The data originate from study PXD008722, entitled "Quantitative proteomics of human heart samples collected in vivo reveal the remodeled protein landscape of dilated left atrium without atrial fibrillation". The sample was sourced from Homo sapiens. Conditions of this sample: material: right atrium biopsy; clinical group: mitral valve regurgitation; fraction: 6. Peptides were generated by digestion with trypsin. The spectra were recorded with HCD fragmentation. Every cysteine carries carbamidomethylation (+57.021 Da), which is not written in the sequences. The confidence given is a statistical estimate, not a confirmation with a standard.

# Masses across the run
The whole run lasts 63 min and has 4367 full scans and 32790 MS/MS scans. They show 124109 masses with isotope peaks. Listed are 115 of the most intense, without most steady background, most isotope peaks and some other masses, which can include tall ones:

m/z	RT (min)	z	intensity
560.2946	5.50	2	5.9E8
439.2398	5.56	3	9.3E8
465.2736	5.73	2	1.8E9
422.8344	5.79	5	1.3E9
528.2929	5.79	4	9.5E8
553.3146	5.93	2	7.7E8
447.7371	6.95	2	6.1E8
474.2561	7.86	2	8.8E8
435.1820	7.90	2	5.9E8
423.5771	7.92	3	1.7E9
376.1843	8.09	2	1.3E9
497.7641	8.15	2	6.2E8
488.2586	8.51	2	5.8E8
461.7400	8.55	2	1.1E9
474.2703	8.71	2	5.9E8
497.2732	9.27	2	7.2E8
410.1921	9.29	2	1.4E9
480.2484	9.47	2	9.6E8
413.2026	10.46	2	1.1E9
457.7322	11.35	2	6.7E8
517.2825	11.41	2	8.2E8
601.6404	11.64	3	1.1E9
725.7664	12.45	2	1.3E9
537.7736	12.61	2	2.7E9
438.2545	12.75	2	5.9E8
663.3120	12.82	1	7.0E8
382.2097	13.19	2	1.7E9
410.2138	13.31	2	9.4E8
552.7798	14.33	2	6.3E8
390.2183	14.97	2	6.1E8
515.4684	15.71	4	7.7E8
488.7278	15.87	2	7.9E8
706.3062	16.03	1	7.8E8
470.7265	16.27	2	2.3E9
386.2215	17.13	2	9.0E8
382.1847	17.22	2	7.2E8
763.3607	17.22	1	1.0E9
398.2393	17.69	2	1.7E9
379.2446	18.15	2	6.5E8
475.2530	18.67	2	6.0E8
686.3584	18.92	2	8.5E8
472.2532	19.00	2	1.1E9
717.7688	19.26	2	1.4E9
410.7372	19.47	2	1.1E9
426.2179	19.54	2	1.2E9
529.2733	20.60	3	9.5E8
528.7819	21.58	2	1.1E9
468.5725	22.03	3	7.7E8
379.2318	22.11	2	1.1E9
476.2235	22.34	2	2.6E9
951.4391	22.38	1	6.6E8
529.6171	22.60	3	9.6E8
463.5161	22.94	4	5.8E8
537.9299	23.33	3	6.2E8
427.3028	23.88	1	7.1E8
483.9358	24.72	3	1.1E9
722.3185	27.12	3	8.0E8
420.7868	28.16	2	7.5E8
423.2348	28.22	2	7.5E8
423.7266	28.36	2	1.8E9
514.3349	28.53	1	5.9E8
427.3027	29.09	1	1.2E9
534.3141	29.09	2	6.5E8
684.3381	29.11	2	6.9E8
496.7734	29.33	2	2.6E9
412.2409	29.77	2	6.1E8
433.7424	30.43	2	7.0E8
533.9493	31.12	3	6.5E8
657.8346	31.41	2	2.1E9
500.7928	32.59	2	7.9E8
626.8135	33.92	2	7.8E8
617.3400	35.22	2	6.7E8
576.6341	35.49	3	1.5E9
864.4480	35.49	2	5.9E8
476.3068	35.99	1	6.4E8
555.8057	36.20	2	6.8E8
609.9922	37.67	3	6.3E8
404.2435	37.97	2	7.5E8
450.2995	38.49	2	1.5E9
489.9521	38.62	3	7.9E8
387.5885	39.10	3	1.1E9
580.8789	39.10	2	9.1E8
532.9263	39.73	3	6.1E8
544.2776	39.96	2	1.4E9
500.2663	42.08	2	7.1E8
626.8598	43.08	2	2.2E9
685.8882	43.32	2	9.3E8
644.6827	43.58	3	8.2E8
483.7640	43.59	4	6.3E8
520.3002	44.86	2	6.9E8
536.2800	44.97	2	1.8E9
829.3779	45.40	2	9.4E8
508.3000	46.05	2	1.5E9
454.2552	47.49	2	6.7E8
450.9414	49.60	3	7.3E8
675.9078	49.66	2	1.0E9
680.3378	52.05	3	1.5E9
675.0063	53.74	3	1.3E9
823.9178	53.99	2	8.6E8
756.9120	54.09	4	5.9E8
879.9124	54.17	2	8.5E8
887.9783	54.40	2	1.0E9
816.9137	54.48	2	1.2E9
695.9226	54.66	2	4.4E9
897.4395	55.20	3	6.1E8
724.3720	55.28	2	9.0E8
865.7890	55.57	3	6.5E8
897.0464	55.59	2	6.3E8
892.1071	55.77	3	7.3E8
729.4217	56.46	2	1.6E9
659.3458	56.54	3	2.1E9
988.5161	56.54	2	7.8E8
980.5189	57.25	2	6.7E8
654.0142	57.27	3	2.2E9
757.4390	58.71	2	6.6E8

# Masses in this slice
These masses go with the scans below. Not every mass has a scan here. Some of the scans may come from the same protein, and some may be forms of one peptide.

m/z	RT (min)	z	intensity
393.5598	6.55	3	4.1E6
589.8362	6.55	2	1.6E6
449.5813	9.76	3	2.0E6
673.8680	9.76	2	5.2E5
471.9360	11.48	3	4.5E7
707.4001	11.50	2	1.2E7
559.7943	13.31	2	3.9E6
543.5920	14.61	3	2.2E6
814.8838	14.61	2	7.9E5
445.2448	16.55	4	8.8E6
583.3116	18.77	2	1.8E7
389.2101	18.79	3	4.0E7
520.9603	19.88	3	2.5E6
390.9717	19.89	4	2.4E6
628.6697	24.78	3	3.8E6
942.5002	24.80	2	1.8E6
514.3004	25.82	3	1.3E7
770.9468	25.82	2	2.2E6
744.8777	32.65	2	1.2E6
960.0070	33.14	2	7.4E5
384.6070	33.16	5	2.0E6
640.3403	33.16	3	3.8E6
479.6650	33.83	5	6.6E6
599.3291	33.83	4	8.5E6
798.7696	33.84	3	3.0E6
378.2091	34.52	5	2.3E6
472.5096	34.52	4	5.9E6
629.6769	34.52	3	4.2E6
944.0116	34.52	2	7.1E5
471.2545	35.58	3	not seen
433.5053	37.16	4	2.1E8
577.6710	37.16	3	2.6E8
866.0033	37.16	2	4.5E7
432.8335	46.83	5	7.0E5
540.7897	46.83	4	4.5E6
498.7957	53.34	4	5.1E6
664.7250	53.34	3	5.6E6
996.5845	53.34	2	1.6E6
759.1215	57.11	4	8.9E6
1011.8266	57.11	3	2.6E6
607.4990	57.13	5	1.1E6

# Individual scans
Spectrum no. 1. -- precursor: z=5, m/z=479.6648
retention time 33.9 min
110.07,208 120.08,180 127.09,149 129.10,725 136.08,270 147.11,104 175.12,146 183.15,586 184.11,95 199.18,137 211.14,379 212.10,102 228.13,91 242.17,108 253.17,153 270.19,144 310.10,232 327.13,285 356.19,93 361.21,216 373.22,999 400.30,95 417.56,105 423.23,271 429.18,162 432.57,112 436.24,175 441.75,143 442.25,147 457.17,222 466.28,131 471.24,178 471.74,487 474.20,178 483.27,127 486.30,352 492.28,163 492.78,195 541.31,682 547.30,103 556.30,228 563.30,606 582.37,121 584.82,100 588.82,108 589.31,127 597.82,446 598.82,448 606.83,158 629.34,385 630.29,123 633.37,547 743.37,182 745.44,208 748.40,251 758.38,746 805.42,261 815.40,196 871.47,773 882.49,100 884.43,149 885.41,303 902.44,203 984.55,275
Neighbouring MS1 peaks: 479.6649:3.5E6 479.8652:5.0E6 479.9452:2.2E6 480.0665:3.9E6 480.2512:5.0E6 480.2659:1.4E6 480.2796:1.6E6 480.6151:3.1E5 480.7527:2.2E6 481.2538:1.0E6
Best candidate: IRLQAYHTQTTPLIEYYRK
Est. probability: 0.99
Source protein: Adenylate kinase 2, mitochondrial (AK2, P54819)
Peak labels:
- H immonium, 110.07
- b2-NH3++, 127.09
- y1-H2O+, 129.10
- Y immonium, 136.08
- y1+, 147.11
- int. PL-CO, 183.15
- int. PL, 211.14
- b2-NH3+, 253.17
- b2+, 270.19
- y8+++, 361.21
- b6++, 373.22
- y6++, 436.24
- b7++, 441.75
- b7++ M+1, 442.25
- y3+, 466.28
- b8-H2O++, 483.27
- b8++, 492.28
- y7++, 492.78
- y8++, 541.31
- b9-H2O++, 547.30
- b9++, 556.30
- b5+, 582.37
- b10-H2O++, 597.82
- b10++, 606.83
- y4+, 629.34
- b6+, 745.44
- y12-NH3++, 748.40
- y5+, 758.38
- y6+, 871.47
- b7+, 882.49
- y7+, 984.55

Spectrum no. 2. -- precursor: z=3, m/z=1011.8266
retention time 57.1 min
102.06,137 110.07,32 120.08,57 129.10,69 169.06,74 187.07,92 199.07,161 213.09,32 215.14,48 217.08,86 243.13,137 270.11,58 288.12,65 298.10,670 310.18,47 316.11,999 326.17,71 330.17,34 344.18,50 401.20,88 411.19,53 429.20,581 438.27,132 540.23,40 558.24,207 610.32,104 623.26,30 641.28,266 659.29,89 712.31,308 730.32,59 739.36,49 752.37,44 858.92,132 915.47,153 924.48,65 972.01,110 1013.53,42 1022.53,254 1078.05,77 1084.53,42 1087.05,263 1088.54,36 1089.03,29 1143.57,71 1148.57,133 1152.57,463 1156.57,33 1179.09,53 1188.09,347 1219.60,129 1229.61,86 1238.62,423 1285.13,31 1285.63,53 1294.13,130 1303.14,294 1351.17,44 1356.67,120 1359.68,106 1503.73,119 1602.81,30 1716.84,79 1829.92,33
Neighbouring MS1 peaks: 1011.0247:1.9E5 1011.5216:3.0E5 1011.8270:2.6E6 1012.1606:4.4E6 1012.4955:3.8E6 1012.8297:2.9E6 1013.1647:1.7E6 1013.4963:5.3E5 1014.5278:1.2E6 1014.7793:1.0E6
Best candidate: (+42.01)-GSELETAMETLINVFHAHSGKEGDKYK
Est. probability: 0.99
Source protein: Protein S100-A1 (S100A1, P23297)
Peak labels:
- E immonium, 102.06
- H immonium, 110.07
- F immonium, 120.08
- y1-H2O+, 129.10
- b2-H2O+, 169.06
- b2+, 187.07
- int. SE-H2O, 199.07
- int. TL, 215.14
- int. SE, 217.08
- int. EL, 243.13
- a3+, 288.12
- b3-H2O+, 298.10
- y2+, 310.18
- b3+, 316.11
- int. LET-H2O, 326.17
- int. SEL, 330.17
- int. LET, 344.18
- a4+, 401.20
- b4-H2O+, 411.19
- b4+, 429.20
- y3+, 438.27
- b5-H2O+, 540.23
- b5+, 558.24
- y5+, 610.32
- b6-H2O+, 641.28
- b6+, 659.29
- b7-H2O+, 712.31
- b7+, 730.32
- y6+, 739.36
- y13++, 752.37
- y15++, 858.92
- y16++, 915.47
- y8+, 924.48
- y17++, 972.01
- y18-H2O++, 1013.53
- y18++, 1022.53
- y19-H2O++, 1078.05
- y19++, 1087.05
- y20-H2O++, 1143.57
- y10+, 1148.57
- y20++, 1152.57
- y21-H2O++, 1179.09
- y21++, 1188.09
- y11+, 1219.60
- y22-H2O++, 1229.61
- y22++, 1238.62
- y23-H2O++, 1294.13
- y23++, 1303.14
- y24-NH3++, 1351.17
- y12+, 1356.67
- y24++, 1359.68
- y13+, 1503.73
- y14+, 1602.81
- y15+, 1716.84
- y16+, 1829.92

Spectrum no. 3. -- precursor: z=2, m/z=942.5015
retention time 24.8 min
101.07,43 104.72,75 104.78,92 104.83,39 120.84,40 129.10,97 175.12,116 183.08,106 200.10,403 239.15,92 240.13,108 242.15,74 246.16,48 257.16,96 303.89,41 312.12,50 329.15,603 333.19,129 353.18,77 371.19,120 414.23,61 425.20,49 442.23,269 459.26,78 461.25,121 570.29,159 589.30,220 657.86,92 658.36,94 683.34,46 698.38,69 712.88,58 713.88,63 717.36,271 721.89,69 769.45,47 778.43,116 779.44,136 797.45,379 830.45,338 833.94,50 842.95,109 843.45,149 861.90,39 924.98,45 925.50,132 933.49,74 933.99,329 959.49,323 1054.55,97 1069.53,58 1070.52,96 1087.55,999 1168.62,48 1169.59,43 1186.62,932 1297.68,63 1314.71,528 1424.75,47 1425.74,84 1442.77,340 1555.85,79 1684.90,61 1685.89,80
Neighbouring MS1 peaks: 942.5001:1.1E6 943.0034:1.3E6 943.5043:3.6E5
Best candidate: AQELQKVQELQQQSAR
Est. probability: 0.99
Source protein: Myosin-14 (MYH14, Q7Z406)
Peak labels:
- Q immonium, 101.07
- y1+, 175.12
- b2-NH3+, 183.08
- b2+, 200.10
- int. LQ, 242.15
- y2+, 246.16
- int. QK, 257.16
- b3-NH3+, 312.12
- b3+, 329.15
- y3+, 333.19
- int. QEL-H2O, 353.18
- int. QEL, 371.19
- a4+, 414.23
- b4-NH3+, 425.20
- b4+, 442.23
- y4+, 461.25
- b5+, 570.29
- y5+, 589.30
- y11++, 657.86
- y11++ M+1, 658.36
- b6+, 698.38
- y12-H2O++, 712.88
- y6+, 717.36
- y12++, 721.89
- y13++, 778.43
- b7-H2O+, 779.44
- b7+, 797.45
- y7+, 830.45
- y14-H2O++, 833.94
- y14++, 842.95
- y14++ M+1, 843.45
- b8+, 925.50
- prec-H2O++, 933.49
- prec-NH3++, 933.99
- y8+, 959.49
- b9+, 1054.55
- y9-H2O+, 1069.53
- y9-NH3+, 1070.52
- y9+, 1087.55
- y10-NH3+, 1169.59
- y10+, 1186.62
- y11-NH3+, 1297.68
- y11+, 1314.71
- y12-H2O+, 1424.75
- y12-NH3+, 1425.74
- y12+, 1442.77
- y13+, 1555.85
- y14+, 1684.90
- y14+ M+1, 1685.89

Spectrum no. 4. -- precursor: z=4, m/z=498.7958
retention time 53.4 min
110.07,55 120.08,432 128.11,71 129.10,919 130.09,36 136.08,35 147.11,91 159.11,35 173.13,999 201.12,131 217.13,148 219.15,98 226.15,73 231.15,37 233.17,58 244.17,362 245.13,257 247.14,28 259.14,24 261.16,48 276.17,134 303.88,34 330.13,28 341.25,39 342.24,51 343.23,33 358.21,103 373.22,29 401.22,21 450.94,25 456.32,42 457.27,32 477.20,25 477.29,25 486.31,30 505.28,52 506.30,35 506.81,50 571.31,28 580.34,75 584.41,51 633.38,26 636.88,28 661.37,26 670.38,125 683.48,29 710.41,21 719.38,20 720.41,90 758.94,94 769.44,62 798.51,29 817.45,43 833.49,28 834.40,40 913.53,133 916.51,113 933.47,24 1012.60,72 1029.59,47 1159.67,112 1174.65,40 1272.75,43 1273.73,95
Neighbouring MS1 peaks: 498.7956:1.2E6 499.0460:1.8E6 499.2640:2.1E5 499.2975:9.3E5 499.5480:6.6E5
Best candidate: SIFKPFIFVDDVKLVPK
Est. probability: 0.99
Source protein: Secernin-1 (SCRN1, Q12765)
Peak labels:
- F immonium, 120.08
- y1-H2O+, 129.10
- y1-NH3+, 130.09
- y1+, 147.11
- a2+, 173.13
- b2+, 201.12
- int. PF-CO, 217.13
- int. FV-CO, 219.15
- y2-H2O+, 226.15
- int. IF-CO, 233.17
- y2+, 244.17
- int. PF, 245.13
- int. FV, 247.14
- int. IF, 261.16
- int. FK, 276.17
- int. VDD, 330.13
- int. VKL, 341.25
- y6++, 342.24
- y3+, 343.23
- int. PFI, 358.21
- int. FKP, 373.22
- y4+, 456.32
- y8++, 457.27
- int. FVDD, 477.20
- int. IFKP, 486.31
- int. PFIF, 505.28
- y13+++, 506.30
- y9++, 506.81
- y10++, 580.34
- y5+, 584.41
- y11++, 636.88
- y6+, 683.48
- y12++, 710.41
- int. PFIFVD, 719.38
- b6+, 720.41
- y13++, 758.94
- y7+, 798.51
- b7+, 833.49
- y8+, 913.53
- y9+, 1012.60
- y10+, 1159.67
- y11+, 1272.75

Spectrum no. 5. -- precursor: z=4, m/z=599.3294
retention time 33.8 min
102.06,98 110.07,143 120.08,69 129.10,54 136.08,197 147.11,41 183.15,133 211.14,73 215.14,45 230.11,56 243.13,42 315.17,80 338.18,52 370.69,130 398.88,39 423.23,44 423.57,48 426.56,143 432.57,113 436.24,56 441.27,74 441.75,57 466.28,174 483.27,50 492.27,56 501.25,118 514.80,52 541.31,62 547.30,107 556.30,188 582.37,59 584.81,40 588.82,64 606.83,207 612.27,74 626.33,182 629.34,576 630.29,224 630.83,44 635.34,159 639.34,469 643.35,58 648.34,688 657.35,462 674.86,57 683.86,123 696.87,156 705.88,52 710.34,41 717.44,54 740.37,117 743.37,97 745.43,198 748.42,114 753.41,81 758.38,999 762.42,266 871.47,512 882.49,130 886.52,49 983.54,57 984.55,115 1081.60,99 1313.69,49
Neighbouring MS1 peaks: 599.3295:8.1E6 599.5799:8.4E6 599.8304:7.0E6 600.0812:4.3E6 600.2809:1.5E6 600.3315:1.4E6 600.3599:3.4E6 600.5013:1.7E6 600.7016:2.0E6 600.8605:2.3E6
The same neutral mass as scan 1, in a different charge state and at about the same time. Shared peaks include that scan's y1+, y3+, y4+, y5+, y6+, y6++, y7+ and y8++.
Best candidate: IRLQAYHTQTTPLIEYYRK
Est. probability: 0.99
Source protein: Adenylate kinase 2, mitochondrial (AK2, P54819)
Peak labels:
- E immonium, 102.06
- H immonium, 110.07
- y1-H2O+, 129.10
- Y immonium, 136.08
- y1+, 147.11
- int. PL-CO, 183.15
- int. PL, 211.14
- int. IE-CO, 215.14
- int. TQ, 230.11
- int. IE, 243.13
- y4++, 315.17
- y5-H2O++, 370.69
- y6++, 436.24
- b7++, 441.75
- y3+, 466.28
- b8-H2O++, 483.27
- b8++, 492.27
- y8++, 541.31
- b9-H2O++, 547.30
- b9++, 556.30
- b5+, 582.37
- b10++, 606.83
- y4+, 629.34
- b11-H2O++, 648.34
- b11++, 657.35
- b12-H2O++, 696.87
- b12++, 705.88
- a6+, 717.44
- y5-H2O+, 740.37
- b6+, 745.43
- b13-H2O++, 753.41
- y5+, 758.38
- b13++, 762.42
- y6+, 871.47
- b7+, 882.49
- b8+, 983.54
- y7+, 984.55
- y8+, 1081.60
- b11+, 1313.69

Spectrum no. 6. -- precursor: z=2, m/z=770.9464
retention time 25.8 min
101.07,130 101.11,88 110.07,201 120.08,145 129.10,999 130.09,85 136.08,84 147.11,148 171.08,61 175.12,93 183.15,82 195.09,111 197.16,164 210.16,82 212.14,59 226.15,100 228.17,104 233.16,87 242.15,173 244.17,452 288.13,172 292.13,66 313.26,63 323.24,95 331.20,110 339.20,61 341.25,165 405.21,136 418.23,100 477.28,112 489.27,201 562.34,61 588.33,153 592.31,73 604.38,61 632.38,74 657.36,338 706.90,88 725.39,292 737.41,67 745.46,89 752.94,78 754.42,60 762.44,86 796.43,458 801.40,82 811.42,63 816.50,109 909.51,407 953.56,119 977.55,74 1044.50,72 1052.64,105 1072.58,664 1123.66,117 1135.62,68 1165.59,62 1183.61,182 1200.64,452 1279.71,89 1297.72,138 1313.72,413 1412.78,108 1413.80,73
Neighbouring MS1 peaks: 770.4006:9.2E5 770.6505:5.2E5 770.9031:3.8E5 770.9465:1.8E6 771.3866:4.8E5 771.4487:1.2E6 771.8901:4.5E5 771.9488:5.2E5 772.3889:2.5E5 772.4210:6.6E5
Best candidate: KVIQYLAHVASSPK
Est. probability: 0.99
Source protein: Myosin-14 (MYH14, Q7Z406)
Peak labels:
- Q immonium, 101.07
- a1+, 101.11
- H immonium, 110.07
- y1-H2O+, 129.10
- y1-NH3+, 130.09
- Y immonium, 136.08
- y1+, 147.11
- b2-H2O+, 210.16
- y2-H2O+, 226.15
- b2+, 228.17
- int. IQ, 242.15
- y2+, 244.17
- int. QY, 292.13
- a3+, 313.26
- b3-H2O+, 323.24
- y3+, 331.20
- b3+, 341.25
- int. IQY, 405.21
- y4+, 418.23
- b8++, 477.28
- y5+, 489.27
- b10++, 562.34
- y6+, 588.33
- y11-NH3++, 592.31
- a5+, 604.38
- b5+, 632.38
- y12++, 657.36
- y13++, 706.90
- y7+, 725.39
- b6+, 745.46
- prec-NH3++, 762.44
- y8+, 796.43
- b7+, 816.50
- y9+, 909.51
- b8+, 953.56
- y10+, 1072.58
- b10+, 1123.66
- y11-NH3+, 1183.61
- y11+, 1200.64
- b12-H2O+, 1279.71
- b12+, 1297.72
- y12+, 1313.72
- y13+, 1412.78

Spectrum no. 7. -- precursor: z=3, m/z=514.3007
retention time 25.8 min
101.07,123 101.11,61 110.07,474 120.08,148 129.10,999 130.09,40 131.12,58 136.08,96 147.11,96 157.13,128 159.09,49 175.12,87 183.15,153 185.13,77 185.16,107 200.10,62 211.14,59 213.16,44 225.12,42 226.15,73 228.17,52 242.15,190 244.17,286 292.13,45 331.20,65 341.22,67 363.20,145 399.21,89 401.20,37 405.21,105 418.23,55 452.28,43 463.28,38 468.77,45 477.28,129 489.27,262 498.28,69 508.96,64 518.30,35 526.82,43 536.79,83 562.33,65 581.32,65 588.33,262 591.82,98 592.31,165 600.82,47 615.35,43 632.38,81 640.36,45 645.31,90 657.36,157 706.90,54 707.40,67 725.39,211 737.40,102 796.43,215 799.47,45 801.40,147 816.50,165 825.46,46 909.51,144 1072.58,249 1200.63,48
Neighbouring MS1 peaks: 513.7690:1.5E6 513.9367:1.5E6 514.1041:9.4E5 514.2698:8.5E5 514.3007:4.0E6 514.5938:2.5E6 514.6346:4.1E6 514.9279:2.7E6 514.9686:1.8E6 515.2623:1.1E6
The same neutral mass as scan 6, at another charge and at about the same time. The peaks in common include scan 6's y6+, y7+, y8+, y9+, y10+, y11+, y12++ and y13++.
Best candidate: KVIQYLAHVASSPK
Est. probability: 0.99
Source protein: Myosin-14 (MYH14, Q7Z406)
Peak labels:
- Q immonium, 101.07
- a1+, 101.11
- H immonium, 110.07
- y1-H2O+, 129.10
- y1-NH3+, 130.09
- Y immonium, 136.08
- y1+, 147.11
- int. VI-CO, 185.16
- b2-NH3+, 211.14
- int. VI, 213.16
- b4-H2O++, 226.15
- b2+, 228.17
- int. IQ, 242.15
- y2+, 244.17
- int. QY, 292.13
- y3+, 331.20
- int. VIQ, 341.22
- y7++, 363.20
- y4-NH3+, 401.20
- int. IQY, 405.21
- y4+, 418.23
- b4-NH3+, 452.28
- b8-NH3++, 468.77
- b8++, 477.28
- y5+, 489.27
- b9-NH3++, 518.30
- b9++, 526.82
- y10++, 536.79
- b10++, 562.33
- y6+, 588.33
- y11-H2O++, 591.82
- y11-NH3++, 592.31
- y11++, 600.82
- b5-NH3+, 615.35
- b5+, 632.38
- b12-H2O++, 640.36
- y12++, 657.36
- y13++, 706.90
- y13++ M+1, 707.40
- y7+, 725.39
- y8+, 796.43
- b7-NH3+, 799.47
- b7+, 816.50
- y9+, 909.51
- y10+, 1072.58
- y11+, 1200.63
Likely interfering peptide: LAQANGWGVM(+15.99)VSHR, 3+, precursor 514.59. Ions: y1+ 175.12, b2+ 185.13, y3+ 399.21, y4+ 498.28, y5+ 645.31, y7+ 801.40

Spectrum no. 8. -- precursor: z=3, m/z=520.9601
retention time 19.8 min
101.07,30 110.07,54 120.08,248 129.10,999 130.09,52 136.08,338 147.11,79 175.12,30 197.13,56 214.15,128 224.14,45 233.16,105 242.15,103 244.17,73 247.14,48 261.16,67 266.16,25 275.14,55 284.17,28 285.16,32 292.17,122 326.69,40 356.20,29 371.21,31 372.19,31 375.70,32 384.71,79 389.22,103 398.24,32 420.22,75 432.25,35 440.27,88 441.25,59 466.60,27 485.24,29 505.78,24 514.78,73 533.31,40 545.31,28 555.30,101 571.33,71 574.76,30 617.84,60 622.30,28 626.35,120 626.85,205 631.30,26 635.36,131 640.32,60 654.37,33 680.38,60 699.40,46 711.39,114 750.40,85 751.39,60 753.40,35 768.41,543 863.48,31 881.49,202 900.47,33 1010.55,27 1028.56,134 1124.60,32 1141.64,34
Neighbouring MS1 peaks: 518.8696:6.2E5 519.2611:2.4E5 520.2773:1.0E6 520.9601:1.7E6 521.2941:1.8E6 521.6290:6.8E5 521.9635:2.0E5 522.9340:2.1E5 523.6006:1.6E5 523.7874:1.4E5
Best candidate: YKQLFLGGVDRHK
Est. probability: 0.99
Source protein: ADP/ATP translocase 1 (SLC25A4, P12235)
Peak labels:
- Q immonium, 101.07
- H immonium, 110.07
- F immonium, 120.08
- y1-H2O+, 129.10
- y1-NH3+, 130.09
- Y immonium, 136.08
- y1+, 147.11
- int. QL-CO, 214.15
- int. LF-CO, 233.16
- int. QL, 242.15
- int. LF, 261.16
- y2-H2O+, 266.16
- b2-NH3+, 275.14
- y2+, 284.17
- b2+, 292.17
- y6++, 356.20
- y7-H2O++, 375.70
- y7++, 384.71
- int. QLF, 389.22
- b3+, 420.22
- y8-H2O++, 432.25
- y3+, 440.27
- y8++, 441.25
- y12+++, 466.60
- y9-H2O++, 505.78
- y9++, 514.78
- b4+, 533.31
- y4+, 555.30
- y10++, 571.33
- y11-H2O++, 626.35
- y11-NH3++, 626.85
- y11++, 635.36
- y5+, 654.37
- b5+, 680.38
- y12++, 699.40
- y6+, 711.39
- y7-H2O+, 750.40
- y7+, 768.41
- y8-H2O+, 863.48
- y8+, 881.49
- y9-H2O+, 1010.55
- y9+, 1028.56
- y10+, 1141.64

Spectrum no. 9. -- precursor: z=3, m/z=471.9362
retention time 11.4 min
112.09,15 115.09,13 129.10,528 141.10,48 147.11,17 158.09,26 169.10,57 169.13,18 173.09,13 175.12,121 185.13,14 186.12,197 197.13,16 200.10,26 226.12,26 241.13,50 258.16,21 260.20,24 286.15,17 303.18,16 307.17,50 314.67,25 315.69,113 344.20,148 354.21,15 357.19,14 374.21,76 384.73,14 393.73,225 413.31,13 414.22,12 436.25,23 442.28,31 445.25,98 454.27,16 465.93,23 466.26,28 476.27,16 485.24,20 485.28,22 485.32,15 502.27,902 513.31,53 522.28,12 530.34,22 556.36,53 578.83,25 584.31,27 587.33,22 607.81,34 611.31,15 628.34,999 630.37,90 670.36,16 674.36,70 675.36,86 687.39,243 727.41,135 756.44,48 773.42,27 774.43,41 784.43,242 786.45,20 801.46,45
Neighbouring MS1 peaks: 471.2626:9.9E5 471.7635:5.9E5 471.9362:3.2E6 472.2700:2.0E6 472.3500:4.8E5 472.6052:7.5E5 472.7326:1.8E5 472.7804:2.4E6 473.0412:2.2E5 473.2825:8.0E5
Best candidate: TRLAADVGKGAAQR
Est. probability: 0.99
Source protein: ADP/ATP translocase 1 (SLC25A4, P12235)
Peak labels:
- R-NH3 immonium, 112.09
- y1-NH3+, 158.09
- y1+, 175.12
- int. LA, 185.13
- b3++, 186.12
- int. AQ, 200.10
- b2-NH3+, 241.13
- b2+, 258.16
- y2-NH3+, 286.15
- y2+, 303.18
- y6-NH3++, 307.17
- b6++, 314.67
- y6++, 315.69
- y7++, 344.20
- b3-NH3+, 354.21
- y3-NH3+, 357.19
- y3+, 374.21
- y8++, 393.73
- b4+, 442.28
- y4+, 445.25
- prec-H2O+++, 465.93
- prec-NH3+++, 466.26
- b10-H2O++, 476.27
- y5-NH3+, 485.24
- b10++, 485.28
- a5+, 485.32
- y5+, 502.27
- b5+, 513.31
- y11++, 522.28
- y12++, 578.83
- b6-NH3+, 611.31
- b6+, 628.34
- y6+, 630.37
- y7-NH3+, 670.36
- y7+, 687.39
- b7+, 727.41
- a8+, 756.44
- b8+, 784.43
- y8+, 786.45

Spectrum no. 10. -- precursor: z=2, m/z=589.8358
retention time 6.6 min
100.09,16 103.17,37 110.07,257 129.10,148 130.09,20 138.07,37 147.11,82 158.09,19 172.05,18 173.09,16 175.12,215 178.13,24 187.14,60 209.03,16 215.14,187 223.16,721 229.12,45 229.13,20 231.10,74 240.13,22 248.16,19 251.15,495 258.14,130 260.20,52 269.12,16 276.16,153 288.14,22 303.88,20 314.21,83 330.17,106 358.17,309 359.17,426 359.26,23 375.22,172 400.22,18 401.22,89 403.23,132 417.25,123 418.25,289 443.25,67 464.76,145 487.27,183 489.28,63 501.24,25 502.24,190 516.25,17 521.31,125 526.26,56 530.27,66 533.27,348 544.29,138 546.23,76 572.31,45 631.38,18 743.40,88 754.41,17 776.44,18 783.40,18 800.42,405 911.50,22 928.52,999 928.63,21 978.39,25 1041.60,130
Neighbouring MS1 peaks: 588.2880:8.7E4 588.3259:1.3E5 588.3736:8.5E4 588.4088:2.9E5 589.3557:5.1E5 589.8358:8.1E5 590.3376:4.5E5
Best candidate: HIKGPKDVER
Est. probability: 0.99
Source protein: Translational activator of cytochrome c oxidase 1 (TACO1, Q9BSH4)
Peak labels:
- H immonium, 110.07
- y1-NH3+, 158.09
- y1+, 175.12
- a2+, 223.16
- int. VE, 229.12
- b2+, 251.15
- y3+, 403.23
- y8++, 464.76
- y9++, 521.31
- y6+, 743.40
- b7+, 776.44
- y7-NH3+, 783.40
- y7+, 800.42
- y8-NH3+, 911.50
- y8+, 928.52
- y9+, 1041.60

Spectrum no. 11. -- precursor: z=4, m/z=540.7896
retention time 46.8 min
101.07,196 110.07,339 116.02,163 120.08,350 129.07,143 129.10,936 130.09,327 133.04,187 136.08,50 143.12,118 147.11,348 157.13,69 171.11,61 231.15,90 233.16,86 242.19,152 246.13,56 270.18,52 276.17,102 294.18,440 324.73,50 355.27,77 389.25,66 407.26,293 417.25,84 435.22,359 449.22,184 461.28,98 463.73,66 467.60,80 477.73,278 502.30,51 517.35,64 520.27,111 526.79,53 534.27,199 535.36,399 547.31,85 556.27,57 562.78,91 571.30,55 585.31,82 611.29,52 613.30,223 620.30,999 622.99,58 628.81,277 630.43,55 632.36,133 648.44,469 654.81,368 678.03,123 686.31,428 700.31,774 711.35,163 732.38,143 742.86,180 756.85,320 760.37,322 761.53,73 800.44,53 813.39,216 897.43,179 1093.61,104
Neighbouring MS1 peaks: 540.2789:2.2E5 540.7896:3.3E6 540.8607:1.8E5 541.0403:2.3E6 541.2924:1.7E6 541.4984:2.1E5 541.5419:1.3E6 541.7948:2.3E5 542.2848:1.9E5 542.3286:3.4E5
Best candidate: GAAQREFHGLGDCIIKIFK
Est. probability: 0.99
Source protein: ADP/ATP translocase 1 (SLC25A4, P12235)
Peak labels:
- a2+, 101.07
- H immonium, 110.07
- F immonium, 120.08
- b2+, 129.07
- y1-H2O+, 129.10
- y1-NH3+, 130.09
- C(cam) immonium, 133.04
- int. GL-CO, 143.12
- y1+, 147.11
- int. GL, 171.11
- int. IK, 242.19
- y2-H2O+, 276.17
- y2+, 294.18
- y5++, 324.73
- int. IIK, 355.27
- y3-H2O+, 389.25
- y3+, 407.26
- b8++, 449.22
- y7++, 461.28
- y12+++, 467.60
- b9++, 477.73
- y4-H2O+, 517.35
- b10++, 534.27
- y4+, 535.36
- y9++, 547.31
- b11++, 562.78
- a6+, 585.31
- b12-H2O++, 611.29
- b6+, 613.30
- b12++, 620.30
- b17+++, 622.99
- y11++, 632.36
- y5+, 648.44
- y17+++, 678.03
- b13++, 700.31
- a7+, 732.38
- b14++, 756.85
- b7+, 760.37
- y6+, 761.53
- b15++, 813.39
- b8+, 897.43
- y9+, 1093.61

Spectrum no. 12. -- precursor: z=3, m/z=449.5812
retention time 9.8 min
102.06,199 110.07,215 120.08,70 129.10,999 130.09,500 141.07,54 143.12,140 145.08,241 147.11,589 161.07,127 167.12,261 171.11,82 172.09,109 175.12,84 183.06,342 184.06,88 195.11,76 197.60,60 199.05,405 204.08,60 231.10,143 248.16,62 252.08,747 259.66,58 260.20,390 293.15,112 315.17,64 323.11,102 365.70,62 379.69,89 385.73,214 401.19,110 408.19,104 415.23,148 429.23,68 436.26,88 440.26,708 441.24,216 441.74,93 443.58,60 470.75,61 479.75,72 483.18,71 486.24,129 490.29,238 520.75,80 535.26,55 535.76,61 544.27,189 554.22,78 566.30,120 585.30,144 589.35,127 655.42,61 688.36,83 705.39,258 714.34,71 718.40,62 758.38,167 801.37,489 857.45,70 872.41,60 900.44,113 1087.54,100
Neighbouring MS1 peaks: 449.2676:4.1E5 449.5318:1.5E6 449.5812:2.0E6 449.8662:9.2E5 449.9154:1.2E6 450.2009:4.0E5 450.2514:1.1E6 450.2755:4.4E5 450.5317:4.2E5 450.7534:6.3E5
Best candidate: SKREQEVTELK
Est. probability: 0.99
Source protein: Myosin-14 (MYH14, Q7Z406)
Peak labels:
- E immonium, 102.06
- y1-H2O+, 129.10
- y1-NH3+, 130.09
- y1+, 147.11
- y2+, 260.20
- b5++, 315.17
- b6++, 379.69
- b7++, 429.23
- prec-H2O+++, 443.58
- b8-H2O++, 470.75
- b8++, 479.75
- y4+, 490.29
- b9-H2O++, 535.26
- b9-NH3++, 535.76
- b9++, 544.27
- y9++, 566.30
- y5+, 589.35
- y6+, 718.40
- b6+, 758.38
- b7+, 857.45
- b9+, 1087.54

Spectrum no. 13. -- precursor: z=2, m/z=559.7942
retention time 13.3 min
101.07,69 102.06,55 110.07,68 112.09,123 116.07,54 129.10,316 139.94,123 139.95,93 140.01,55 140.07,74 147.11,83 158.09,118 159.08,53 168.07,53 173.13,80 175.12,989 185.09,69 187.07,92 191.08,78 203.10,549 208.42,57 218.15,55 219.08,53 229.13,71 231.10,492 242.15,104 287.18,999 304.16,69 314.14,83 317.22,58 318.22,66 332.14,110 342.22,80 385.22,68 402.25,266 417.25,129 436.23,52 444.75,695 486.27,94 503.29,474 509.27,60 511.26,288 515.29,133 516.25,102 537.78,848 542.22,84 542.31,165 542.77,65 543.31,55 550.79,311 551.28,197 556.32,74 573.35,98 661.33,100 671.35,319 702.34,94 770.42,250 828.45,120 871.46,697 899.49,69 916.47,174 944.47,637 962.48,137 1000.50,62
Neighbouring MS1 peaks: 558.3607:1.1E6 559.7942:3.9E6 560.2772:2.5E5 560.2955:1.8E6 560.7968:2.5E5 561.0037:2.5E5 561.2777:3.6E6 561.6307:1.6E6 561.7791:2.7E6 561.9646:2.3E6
Best candidate: TETVDRLER
Est. probability: 0.99
Source protein: Myosin-14 (MYH14, Q7Z406)
Peak labels:
- E immonium, 102.06
- R-NH3 immonium, 112.09
- y1-NH3+, 158.09
- y1+, 175.12
- a2+, 203.10
- b2+, 231.10
- y4++, 287.18
- y2+, 304.16
- b3-H2O+, 314.14
- b3+, 332.14
- y6-H2O++, 385.22
- y3+, 417.25
- y7-NH3++, 436.23
- y7++, 444.75
- y8++, 509.27
- prec-H2O++, 550.79
- prec-NH3++, 551.28
- y4-NH3+, 556.32
- y4+, 573.35
- y5-NH3+, 671.35
- b6+, 702.34
- y6-NH3+, 770.42
- y7-NH3+, 871.46
- a8+, 916.47
- b8+, 944.47
- y8-NH3+, 1000.50

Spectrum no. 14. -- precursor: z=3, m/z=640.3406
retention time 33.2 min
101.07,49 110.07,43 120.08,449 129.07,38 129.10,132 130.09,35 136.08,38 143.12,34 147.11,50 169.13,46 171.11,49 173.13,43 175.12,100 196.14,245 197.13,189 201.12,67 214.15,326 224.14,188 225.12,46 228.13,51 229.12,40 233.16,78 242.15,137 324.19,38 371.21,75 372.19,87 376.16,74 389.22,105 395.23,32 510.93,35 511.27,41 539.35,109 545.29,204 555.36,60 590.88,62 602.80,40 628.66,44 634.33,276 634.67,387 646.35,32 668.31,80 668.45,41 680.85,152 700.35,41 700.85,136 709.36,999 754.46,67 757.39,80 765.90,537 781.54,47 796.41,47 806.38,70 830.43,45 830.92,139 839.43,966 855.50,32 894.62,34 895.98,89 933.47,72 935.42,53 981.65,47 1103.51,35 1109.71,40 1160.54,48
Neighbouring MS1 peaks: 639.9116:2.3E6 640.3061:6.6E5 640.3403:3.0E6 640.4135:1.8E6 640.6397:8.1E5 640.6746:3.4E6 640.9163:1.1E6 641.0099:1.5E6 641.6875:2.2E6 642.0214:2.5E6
Best candidate: QLFLGGVDRHKQFW(+31.99)R
Est. probability: 0.90
Source protein: ADP/ATP translocase 1 (SLC25A4, P12235)
Peak labels:
- a1+, 101.07
- H immonium, 110.07
- F immonium, 120.08
- int. LG-CO, 143.12
- int. LG, 171.11
- y1+, 175.12
- a2+, 214.15
- b2-H2O+, 224.14
- b2-NH3+, 225.12
- int. LGG, 228.13
- b2+, 242.15
- b3-H2O+, 371.21
- b3-NH3+, 372.19
- y2-NH3+, 376.16
- b3+, 389.22
- y12+++, 510.93
- y12+++ M+1, 511.27
- y7++, 545.29
- y8++, 602.80
- prec-H2O+++, 634.33
- prec-NH3+++, 634.67
- y4+, 668.31
- y10++, 680.85
- y11-H2O++, 700.35
- y11-NH3++, 700.85
- y11++, 709.36
- y12-NH3++, 757.39
- y12++, 765.90
- y5+, 796.41
- y13-NH3++, 830.92
- y13++, 839.43
- y14++, 895.98
- y6+, 933.47

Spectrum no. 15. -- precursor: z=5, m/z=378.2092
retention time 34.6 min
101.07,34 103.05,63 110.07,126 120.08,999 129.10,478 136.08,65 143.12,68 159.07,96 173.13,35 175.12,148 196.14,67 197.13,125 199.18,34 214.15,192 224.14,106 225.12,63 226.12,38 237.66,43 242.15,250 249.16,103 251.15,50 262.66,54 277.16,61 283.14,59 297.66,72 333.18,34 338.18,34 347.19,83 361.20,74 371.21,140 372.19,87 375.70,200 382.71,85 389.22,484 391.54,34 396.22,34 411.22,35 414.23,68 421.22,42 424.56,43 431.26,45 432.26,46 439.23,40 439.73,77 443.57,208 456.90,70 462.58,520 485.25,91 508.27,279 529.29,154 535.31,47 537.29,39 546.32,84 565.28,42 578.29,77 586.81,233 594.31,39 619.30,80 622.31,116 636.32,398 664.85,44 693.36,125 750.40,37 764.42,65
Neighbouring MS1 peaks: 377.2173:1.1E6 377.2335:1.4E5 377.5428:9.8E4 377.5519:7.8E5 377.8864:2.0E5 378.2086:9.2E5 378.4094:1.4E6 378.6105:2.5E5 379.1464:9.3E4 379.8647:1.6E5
Relative to scan 14, the neutral mass is about 31.99 Da lighter. Recurring here: that scan's b2+, b3+ and y1+. Moved by the same mass, divided by the ion's charge: that scan's y4+ to 636.32, y5+ to 764.42, y7++ to 529.29, y8++ to 586.81, y10++ to 664.85.
Best candidate: QLFLGGVDRHKQFWR
Est. probability: 0.99
Source protein: ADP/ATP translocase 1 (SLC25A4, P12235)
Peak labels:
- a1+, 101.07
- H immonium, 110.07
- F immonium, 120.08
- y1+, 175.12
- a2+, 214.15
- b2-H2O+, 224.14
- b2-NH3+, 225.12
- b2+, 242.15
- y2+, 361.20
- b3-H2O+, 371.21
- b3-NH3+, 372.19
- y5++, 382.71
- b3+, 389.22
- y8+++, 391.54
- y9+++, 424.56
- y10+++, 443.57
- y11+++, 462.58
- y3+, 508.27
- y7++, 529.29
- int. DRHK, 537.29
- y8-NH3++, 578.29
- y8++, 586.81
- y4-NH3+, 619.30
- y4+, 636.32
- y10++, 664.85
- y11++, 693.36
- y5+, 764.42

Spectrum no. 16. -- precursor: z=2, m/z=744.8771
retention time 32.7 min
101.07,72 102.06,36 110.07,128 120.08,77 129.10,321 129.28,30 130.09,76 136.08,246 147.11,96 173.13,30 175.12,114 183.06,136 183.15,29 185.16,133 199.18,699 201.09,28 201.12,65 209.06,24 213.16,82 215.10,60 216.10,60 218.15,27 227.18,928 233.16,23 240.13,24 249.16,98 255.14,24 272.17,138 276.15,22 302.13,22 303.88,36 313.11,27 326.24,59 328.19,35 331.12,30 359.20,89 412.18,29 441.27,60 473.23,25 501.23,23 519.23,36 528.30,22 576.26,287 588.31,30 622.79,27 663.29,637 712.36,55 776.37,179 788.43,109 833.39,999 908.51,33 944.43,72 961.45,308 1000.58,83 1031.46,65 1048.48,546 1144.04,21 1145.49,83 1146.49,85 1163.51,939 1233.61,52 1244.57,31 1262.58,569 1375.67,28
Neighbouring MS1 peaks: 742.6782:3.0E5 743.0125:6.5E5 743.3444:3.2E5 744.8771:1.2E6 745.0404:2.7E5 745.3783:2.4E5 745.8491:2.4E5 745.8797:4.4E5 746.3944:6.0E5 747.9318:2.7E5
Best candidate: LLVDSQGLSGCSPR
Est. probability: 0.99
Source protein: SAM and SH3 domain-containing protein 1 (SASH1, O94885)
Peak labels:
- Q immonium, 101.07
- int. LS-CO, 173.13
- y1+, 175.12
- int. LV-CO, 185.16
- a2+, 199.18
- int. LS, 201.12
- int. LV, 213.16
- int. VD, 215.10
- int. SQ, 216.10
- b2+, 227.18
- y2-NH3+, 255.14
- y2+, 272.17
- int. VDS, 302.13
- int. DSQ-H2O, 313.11
- b3+, 326.24
- int. LVD, 328.19
- int. DSQ, 331.12
- y3+, 359.20
- b4+, 441.27
- y4-H2O+, 501.23
- y4+, 519.23
- b5+, 528.30
- y5+, 576.26
- y12-H2O++, 622.79
- y6+, 663.29
- y7+, 776.37
- y8+, 833.39
- y9-NH3+, 944.43
- y9+, 961.45
- y10-NH3+, 1031.46
- y10+, 1048.48
- y11-H2O+, 1145.49
- y11-NH3+, 1146.49
- y11+, 1163.51
- y12-H2O+, 1244.57
- y12+, 1262.58
- y13+, 1375.67

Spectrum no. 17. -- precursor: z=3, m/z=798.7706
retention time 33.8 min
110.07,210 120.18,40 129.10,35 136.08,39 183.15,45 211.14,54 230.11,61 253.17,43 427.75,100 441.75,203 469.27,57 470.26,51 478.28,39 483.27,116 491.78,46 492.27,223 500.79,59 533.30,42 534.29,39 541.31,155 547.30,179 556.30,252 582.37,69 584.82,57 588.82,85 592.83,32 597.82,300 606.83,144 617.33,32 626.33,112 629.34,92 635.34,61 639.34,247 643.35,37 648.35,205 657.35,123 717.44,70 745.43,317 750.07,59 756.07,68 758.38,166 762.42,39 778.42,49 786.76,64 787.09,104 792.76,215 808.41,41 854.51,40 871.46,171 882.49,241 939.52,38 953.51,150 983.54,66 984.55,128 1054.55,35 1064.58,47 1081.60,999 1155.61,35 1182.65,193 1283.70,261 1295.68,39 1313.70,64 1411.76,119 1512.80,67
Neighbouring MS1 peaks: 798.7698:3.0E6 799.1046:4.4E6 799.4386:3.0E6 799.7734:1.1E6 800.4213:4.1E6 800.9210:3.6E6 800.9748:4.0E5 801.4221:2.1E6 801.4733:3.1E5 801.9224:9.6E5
The same neutral mass as scan 5, in a different charge state and at about the same time. Recurring here: scan 5's b11++, b13++, y4+, y5+, y6+, y7+, y8+ and y8++.
Best candidate: IRLQAYHTQTTPLIEYYRK
Est. probability: 0.99
Source protein: Adenylate kinase 2, mitochondrial (AK2, P54819)
Peak labels:
- H immonium, 110.07
- y1-H2O+, 129.10
- Y immonium, 136.08
- int. PL-CO, 183.15
- int. PL, 211.14
- int. TQ, 230.11
- b2-NH3+, 253.17
- b7++, 441.75
- b8-H2O++, 483.27
- b8++, 492.27
- y8++, 541.31
- b9-H2O++, 547.30
- b9++, 556.30
- b5+, 582.37
- b10-H2O++, 597.82
- b10++, 606.83
- y4+, 629.34
- b11-H2O++, 648.35
- b11++, 657.35
- a6+, 717.44
- b6+, 745.43
- y5+, 758.38
- b13++, 762.42
- prec-H2O+++, 792.76
- y6+, 871.46
- b7+, 882.49
- b8+, 983.54
- y7+, 984.55
- y8-NH3+, 1064.58
- y8+, 1081.60
- y9+, 1182.65
- y10+, 1283.70
- b11-H2O+, 1295.68
- b11+, 1313.70
- y11+, 1411.76
- y12+, 1512.80

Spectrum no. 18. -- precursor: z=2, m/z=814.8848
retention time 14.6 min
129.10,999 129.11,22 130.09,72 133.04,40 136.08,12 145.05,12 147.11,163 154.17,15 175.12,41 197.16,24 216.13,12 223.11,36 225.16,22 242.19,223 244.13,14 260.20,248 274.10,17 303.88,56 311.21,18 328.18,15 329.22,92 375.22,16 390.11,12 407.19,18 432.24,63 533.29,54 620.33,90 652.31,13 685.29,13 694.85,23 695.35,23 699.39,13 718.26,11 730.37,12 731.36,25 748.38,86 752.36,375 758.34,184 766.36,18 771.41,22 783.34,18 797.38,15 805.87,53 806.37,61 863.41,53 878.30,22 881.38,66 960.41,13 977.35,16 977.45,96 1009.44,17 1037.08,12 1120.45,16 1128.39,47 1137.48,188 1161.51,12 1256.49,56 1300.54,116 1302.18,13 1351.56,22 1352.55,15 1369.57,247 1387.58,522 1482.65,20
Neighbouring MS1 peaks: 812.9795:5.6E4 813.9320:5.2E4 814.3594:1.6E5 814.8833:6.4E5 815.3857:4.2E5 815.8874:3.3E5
Best candidate: LKSYCNDQSTGDIK
Est. probability: 0.99
Source protein: Hypoxanthine-guanine phosphoribosyltransferase (HPRT1, P00492)
Peak labels:
- y1-H2O+, 129.10
- y1-NH3+, 130.09
- C(cam) immonium, 133.04
- Y immonium, 136.08
- y1+, 147.11
- int. KS, 216.13
- b2-NH3+, 225.16
- b2+, 242.19
- y2+, 260.20
- int. TGD, 274.10
- b3-H2O+, 311.21
- b3+, 329.22
- y3+, 375.22
- int. CND, 390.11
- y4+, 432.24
- y5+, 533.29
- y6+, 620.33
- b5+, 652.31
- b12++, 685.29
- y7-H2O+, 730.37
- y7-NH3+, 731.36
- y7+, 748.38
- y13++, 758.34
- b6+, 766.36
- prec-H2O++, 805.87
- prec-NH3++, 806.37
- y8+, 863.41
- b7+, 881.38
- y9+, 977.45
- b8+, 1009.44
- y10-NH3+, 1120.45
- y10+, 1137.48
- y11+, 1300.54
- b12-H2O+, 1351.56
- b12-NH3+, 1352.55
- b12+, 1369.57
- y12+, 1387.58
- b13+, 1482.65

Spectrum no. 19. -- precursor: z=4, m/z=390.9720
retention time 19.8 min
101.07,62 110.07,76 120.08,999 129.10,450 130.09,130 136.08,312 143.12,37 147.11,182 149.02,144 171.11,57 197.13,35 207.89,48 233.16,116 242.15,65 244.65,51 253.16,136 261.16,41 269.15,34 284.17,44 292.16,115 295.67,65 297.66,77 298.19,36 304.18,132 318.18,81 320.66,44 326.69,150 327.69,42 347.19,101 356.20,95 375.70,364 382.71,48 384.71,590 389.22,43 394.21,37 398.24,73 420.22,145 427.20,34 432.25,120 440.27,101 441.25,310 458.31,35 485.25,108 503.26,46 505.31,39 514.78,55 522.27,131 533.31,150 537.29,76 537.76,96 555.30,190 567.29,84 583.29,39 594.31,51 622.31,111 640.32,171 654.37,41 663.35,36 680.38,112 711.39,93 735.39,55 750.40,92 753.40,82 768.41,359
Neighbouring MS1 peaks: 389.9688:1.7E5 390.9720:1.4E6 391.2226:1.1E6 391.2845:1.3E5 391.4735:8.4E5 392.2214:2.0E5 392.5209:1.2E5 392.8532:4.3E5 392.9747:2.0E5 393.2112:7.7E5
Same neutral mass as scan 8, in a different charge state and at about the same time. Recurring here: scan 8's y4+, y5+, y6+, y6++, y7+, y7++, y8++ and y9++.
Best candidate: YKQLFLGGVDRHK
Est. probability: 0.99
Source protein: ADP/ATP translocase 1 (SLC25A4, P12235)
Peak labels:
- Q immonium, 101.07
- H immonium, 110.07
- F immonium, 120.08
- y1-H2O+, 129.10
- y1-NH3+, 130.09
- Y immonium, 136.08
- int. LG-CO, 143.12
- y1+, 147.11
- int. LG, 171.11
- int. LF-CO, 233.16
- int. QL, 242.15
- int. LF, 261.16
- y4-H2O++, 269.15
- y2+, 284.17
- b2+, 292.16
- y11++++, 318.18
- y5++, 327.69
- y6-H2O++, 347.19
- y6++, 356.20
- y7-H2O++, 375.70
- y7++, 384.71
- int. QLF, 389.22
- b3+, 420.22
- y8-H2O++, 432.25
- y3+, 440.27
- y8++, 441.25
- a4+, 505.31
- y9++, 514.78
- b4+, 533.31
- y4-H2O+, 537.29
- y4+, 555.30
- y5+, 654.37
- b5-NH3+, 663.35
- b5+, 680.38
- y6+, 711.39
- y7-H2O+, 750.40
- y7+, 768.41

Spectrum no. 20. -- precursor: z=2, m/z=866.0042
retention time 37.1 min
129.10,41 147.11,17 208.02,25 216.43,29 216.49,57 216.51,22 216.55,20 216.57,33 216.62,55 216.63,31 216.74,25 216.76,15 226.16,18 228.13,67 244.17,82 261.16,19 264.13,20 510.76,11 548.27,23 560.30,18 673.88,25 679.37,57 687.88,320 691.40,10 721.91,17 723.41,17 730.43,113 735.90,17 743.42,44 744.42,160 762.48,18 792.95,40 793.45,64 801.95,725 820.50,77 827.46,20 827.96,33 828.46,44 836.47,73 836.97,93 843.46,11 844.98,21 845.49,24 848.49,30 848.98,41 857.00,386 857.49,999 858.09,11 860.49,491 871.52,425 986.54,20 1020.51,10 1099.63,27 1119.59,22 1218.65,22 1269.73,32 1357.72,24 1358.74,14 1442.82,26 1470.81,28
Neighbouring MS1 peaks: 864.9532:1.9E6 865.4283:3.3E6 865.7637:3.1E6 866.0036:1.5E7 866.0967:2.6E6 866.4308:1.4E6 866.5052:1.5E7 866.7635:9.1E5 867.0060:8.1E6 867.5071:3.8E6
Best candidate: QYK(+42.05)GIIDCVVRIPK
Est. probability: 0.85
Source protein: ADP/ATP translocase 1 (SLC25A4, P12235) (or a close relative)
Peak labels:
- y1-H2O+, 129.10
- y1+, 147.11
- y2-H2O+, 226.16
- y2+, 244.17
- a2+, 264.13
- b8++, 510.76
- b9++, 560.30
- b11-NH3++, 679.37
- b11++, 687.88
- b12-NH3++, 735.90
- b12++, 744.42
- b13++, 792.95
- b13++ M+1, 793.45
- b7-NH3+, 843.46
- prec-H2O++, 857.00
- prec-NH3++, 857.49
- b7+, 860.49
- y7+, 871.52
- y8+, 986.54
- b8+, 1020.51
- y9+, 1099.63
- b9+, 1119.59
- b10+, 1218.65
- y11+, 1269.73
- b11-NH3+, 1357.72
- b12-NH3+, 1470.81

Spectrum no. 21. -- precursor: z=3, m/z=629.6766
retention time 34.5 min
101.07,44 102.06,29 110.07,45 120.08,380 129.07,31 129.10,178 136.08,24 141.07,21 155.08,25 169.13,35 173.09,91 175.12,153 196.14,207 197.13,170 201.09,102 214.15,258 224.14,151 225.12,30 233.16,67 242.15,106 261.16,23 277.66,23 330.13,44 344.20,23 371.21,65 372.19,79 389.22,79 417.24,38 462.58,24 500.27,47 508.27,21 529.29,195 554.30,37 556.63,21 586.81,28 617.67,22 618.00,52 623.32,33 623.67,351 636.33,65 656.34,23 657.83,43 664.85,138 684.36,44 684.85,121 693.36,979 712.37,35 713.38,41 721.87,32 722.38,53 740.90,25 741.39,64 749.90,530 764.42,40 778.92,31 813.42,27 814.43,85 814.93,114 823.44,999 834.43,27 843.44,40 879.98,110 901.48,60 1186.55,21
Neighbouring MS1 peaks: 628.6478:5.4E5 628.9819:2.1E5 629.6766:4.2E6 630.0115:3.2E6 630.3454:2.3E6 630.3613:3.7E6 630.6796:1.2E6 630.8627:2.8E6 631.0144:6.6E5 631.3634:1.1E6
The same neutral mass as scan 15, at another charge and at about the same time. The peaks in common include that scan's y1+, y3+, y4+, y5+, y7++, y8++, y10++ and y11++.
Best candidate: QLFLGGVDRHKQFWR
Est. probability: 0.99
Source protein: ADP/ATP translocase 1 (SLC25A4, P12235)
Peak labels:
- a1+, 101.07
- H immonium, 110.07
- F immonium, 120.08
- y1+, 175.12
- a2+, 214.15
- b2-H2O+, 224.14
- b2-NH3+, 225.12
- int. LF-CO, 233.16
- b2+, 242.15
- int. LF, 261.16
- b3-H2O+, 371.21
- b3-NH3+, 372.19
- b3+, 389.22
- y12+++, 500.27
- y3+, 508.27
- y7++, 529.29
- y8++, 586.81
- prec-H2O+++, 623.67
- y4+, 636.33
- y10-NH3++, 656.34
- y10++, 664.85
- y11-H2O++, 684.36
- y11-NH3++, 684.85
- y11++, 693.36
- y12-H2O++, 740.90
- y12-NH3++, 741.39
- y12++, 749.90
- y5+, 764.42
- y13-H2O++, 814.43
- y13-NH3++, 814.93
- y13++, 823.44
- y14++, 879.98
- y6+, 901.48

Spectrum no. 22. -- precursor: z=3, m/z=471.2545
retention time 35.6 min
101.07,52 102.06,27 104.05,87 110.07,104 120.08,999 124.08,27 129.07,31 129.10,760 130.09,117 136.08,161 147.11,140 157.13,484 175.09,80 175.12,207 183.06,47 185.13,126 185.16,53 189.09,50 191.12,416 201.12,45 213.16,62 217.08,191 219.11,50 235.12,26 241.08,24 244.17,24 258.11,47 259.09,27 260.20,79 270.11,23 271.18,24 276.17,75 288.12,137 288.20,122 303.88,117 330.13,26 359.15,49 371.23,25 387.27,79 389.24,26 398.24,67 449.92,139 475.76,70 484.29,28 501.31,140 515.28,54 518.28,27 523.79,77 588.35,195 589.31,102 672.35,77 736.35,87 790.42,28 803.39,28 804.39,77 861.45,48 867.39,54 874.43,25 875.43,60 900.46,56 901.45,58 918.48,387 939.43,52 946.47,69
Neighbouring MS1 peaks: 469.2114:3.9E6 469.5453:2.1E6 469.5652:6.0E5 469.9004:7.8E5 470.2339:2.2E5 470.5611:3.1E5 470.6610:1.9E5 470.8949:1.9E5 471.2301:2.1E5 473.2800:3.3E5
Best candidate: AFFKGAW(+15.99)SNVLR
Est. probability: 0.90
Source protein: ADP/ATP translocase 1 (SLC25A4, P12235) (or a close relative)
Peak labels:
- int. GA-CO, 101.07
- F immonium, 120.08
- int. GA, 129.07
- y1+, 175.12
- int. VL-CO, 185.16
- a2+, 191.12
- int. VL, 213.16
- b2+, 219.11
- y2-NH3+, 271.18
- int. FK, 276.17
- y2+, 288.20
- y3+, 387.27
- y4-NH3+, 484.29
- y4+, 501.31
- y9-NH3++, 515.28
- y9++, 523.79
- y5+, 588.35
- y6+, 790.42
- y7+, 861.45
- y8-H2O+, 900.46
- y8-NH3+, 901.45
- y8+, 918.48

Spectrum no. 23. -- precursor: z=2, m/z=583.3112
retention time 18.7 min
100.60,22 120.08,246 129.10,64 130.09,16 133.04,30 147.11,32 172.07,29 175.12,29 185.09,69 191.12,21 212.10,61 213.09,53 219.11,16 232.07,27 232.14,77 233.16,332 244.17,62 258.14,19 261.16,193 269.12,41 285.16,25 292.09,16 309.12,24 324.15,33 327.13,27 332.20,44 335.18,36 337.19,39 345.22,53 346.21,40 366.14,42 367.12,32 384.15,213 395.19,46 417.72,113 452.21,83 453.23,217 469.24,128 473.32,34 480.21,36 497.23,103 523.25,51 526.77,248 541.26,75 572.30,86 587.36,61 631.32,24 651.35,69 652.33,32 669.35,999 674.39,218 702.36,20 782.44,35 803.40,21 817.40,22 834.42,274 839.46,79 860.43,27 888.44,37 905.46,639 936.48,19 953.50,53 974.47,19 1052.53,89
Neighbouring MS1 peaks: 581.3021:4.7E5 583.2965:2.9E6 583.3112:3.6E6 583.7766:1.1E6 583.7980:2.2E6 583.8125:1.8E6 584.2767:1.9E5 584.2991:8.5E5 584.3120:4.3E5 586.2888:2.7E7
Best candidate: LFACSNKIGR
Est. probability: 0.99
Source protein: Gelsolin (GSN, P06396)
Peak labels:
- F immonium, 120.08
- C(cam) immonium, 133.04
- y1+, 175.12
- int. FA-CO, 191.12
- int. FA, 219.11
- int. AC, 232.07
- y2+, 232.14
- a2+, 233.16
- b2+, 261.16
- b3+, 332.20
- y3+, 345.22
- y7++, 417.72
- y8++, 453.23
- y4+, 473.32
- y9++, 526.77
- y5+, 587.36
- y6+, 674.39
- y7-NH3+, 817.40
- y7+, 834.42
- y8-NH3+, 888.44
- y8+, 905.46
- b9-NH3+, 974.47
- y9+, 1052.53
Likely interfering peptide: DPNGLPPEAQK, 2+, precursor 583.30. Ions: y1+ 147.11, b2+ 213.09, b3+ 327.13, y3+ 346.21, b4+ 384.15, b5+ 497.23, y5+ 572.30, y6+ 669.35, y7+ 782.44, y8+ 839.46, y9+ 953.50

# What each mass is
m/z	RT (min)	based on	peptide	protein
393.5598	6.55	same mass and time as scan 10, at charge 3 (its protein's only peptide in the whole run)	HIKGPKDVER	TACO1 (rests on one peptide)
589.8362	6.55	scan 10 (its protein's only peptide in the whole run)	HIKGPKDVER	TACO1 (rests on one peptide)
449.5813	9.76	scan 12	SKREQEVTELK	MYH14
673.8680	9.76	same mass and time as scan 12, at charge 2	SKREQEVTELK	MYH14
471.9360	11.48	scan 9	TRLAADVGKGAAQR	SLC25A4
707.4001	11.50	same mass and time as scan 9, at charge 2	TRLAADVGKGAAQR	SLC25A4
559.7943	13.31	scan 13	TETVDRLER	MYH14
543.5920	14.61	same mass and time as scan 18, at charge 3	LKSYCNDQSTGDIK	HPRT1
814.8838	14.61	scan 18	LKSYCNDQSTGDIK	HPRT1
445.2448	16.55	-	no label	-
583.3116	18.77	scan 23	LFACSNKIGR	GSN
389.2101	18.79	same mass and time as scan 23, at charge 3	LFACSNKIGR	GSN
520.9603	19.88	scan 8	YKQLFLGGVDRHK	SLC25A4
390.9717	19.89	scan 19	YKQLFLGGVDRHK	SLC25A4
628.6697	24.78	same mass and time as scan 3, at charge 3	AQELQKVQELQQQSAR	MYH14
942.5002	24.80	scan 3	AQELQKVQELQQQSAR	MYH14
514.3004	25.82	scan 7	KVIQYLAHVASSPK	MYH14
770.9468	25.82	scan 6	KVIQYLAHVASSPK	MYH14
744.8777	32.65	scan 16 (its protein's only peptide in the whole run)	LLVDSQGLSGCSPR	SASH1 (rests on one peptide)
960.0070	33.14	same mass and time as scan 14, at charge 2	QLFLGGVDRHKQFW(+31.99)R	SLC25A4
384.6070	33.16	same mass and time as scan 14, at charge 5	QLFLGGVDRHKQFW(+31.99)R	SLC25A4
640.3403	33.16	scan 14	QLFLGGVDRHKQFW(+31.99)R	SLC25A4
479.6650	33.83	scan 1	IRLQAYHTQTTPLIEYYRK	AK2
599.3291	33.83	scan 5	IRLQAYHTQTTPLIEYYRK	AK2
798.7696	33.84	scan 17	IRLQAYHTQTTPLIEYYRK	AK2
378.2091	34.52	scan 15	QLFLGGVDRHKQFWR	SLC25A4
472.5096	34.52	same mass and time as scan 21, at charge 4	QLFLGGVDRHKQFWR	SLC25A4
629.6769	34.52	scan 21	QLFLGGVDRHKQFWR	SLC25A4
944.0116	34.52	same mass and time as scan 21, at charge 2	QLFLGGVDRHKQFWR	SLC25A4
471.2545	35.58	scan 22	AFFKGAW(+15.99)SNVLR	SLC25A4 (or a close relative)
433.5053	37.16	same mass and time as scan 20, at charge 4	QYK(+42.05)GIIDCVVRIPK	SLC25A4 (or a close relative)
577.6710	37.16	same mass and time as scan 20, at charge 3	QYK(+42.05)GIIDCVVRIPK	SLC25A4 (or a close relative)
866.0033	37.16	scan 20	QYK(+42.05)GIIDCVVRIPK	SLC25A4 (or a close relative)
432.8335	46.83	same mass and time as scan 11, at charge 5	GAAQREFHGLGDCIIKIFK	SLC25A4
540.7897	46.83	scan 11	GAAQREFHGLGDCIIKIFK	SLC25A4
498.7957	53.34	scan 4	SIFKPFIFVDDVKLVPK	SCRN1
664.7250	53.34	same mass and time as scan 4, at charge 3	SIFKPFIFVDDVKLVPK	SCRN1
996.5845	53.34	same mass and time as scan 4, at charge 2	SIFKPFIFVDDVKLVPK	SCRN1
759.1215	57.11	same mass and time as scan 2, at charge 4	(+42.01)-GSELETAMETLINVFHAHSGKEGDKYK	S100A1
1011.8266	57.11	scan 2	(+42.01)-GSELETAMETLINVFHAHSGKEGDKYK	S100A1
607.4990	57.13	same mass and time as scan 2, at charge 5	(+42.01)-GSELETAMETLINVFHAHSGKEGDKYK	S100A1

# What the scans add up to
- Scans 3, 6, 7, 12 and 13: 4 peptides of Myosin-14 (MYH14, Q7Z406). These scans cover residues 210-223, 875-890, 1187-1197 and 1429-1437 of its 1995 residues.
- Scans 8, 9, 11, 14, 15, 19, 20, 21 and 22: 6 peptides of ADP/ATP translocase 1 (SLC25A4, P12235). These scans cover residues 50-63, 95-111, 139-166 and 269-280 of its 298 residues. 2 of the peptides could also come from a close relative.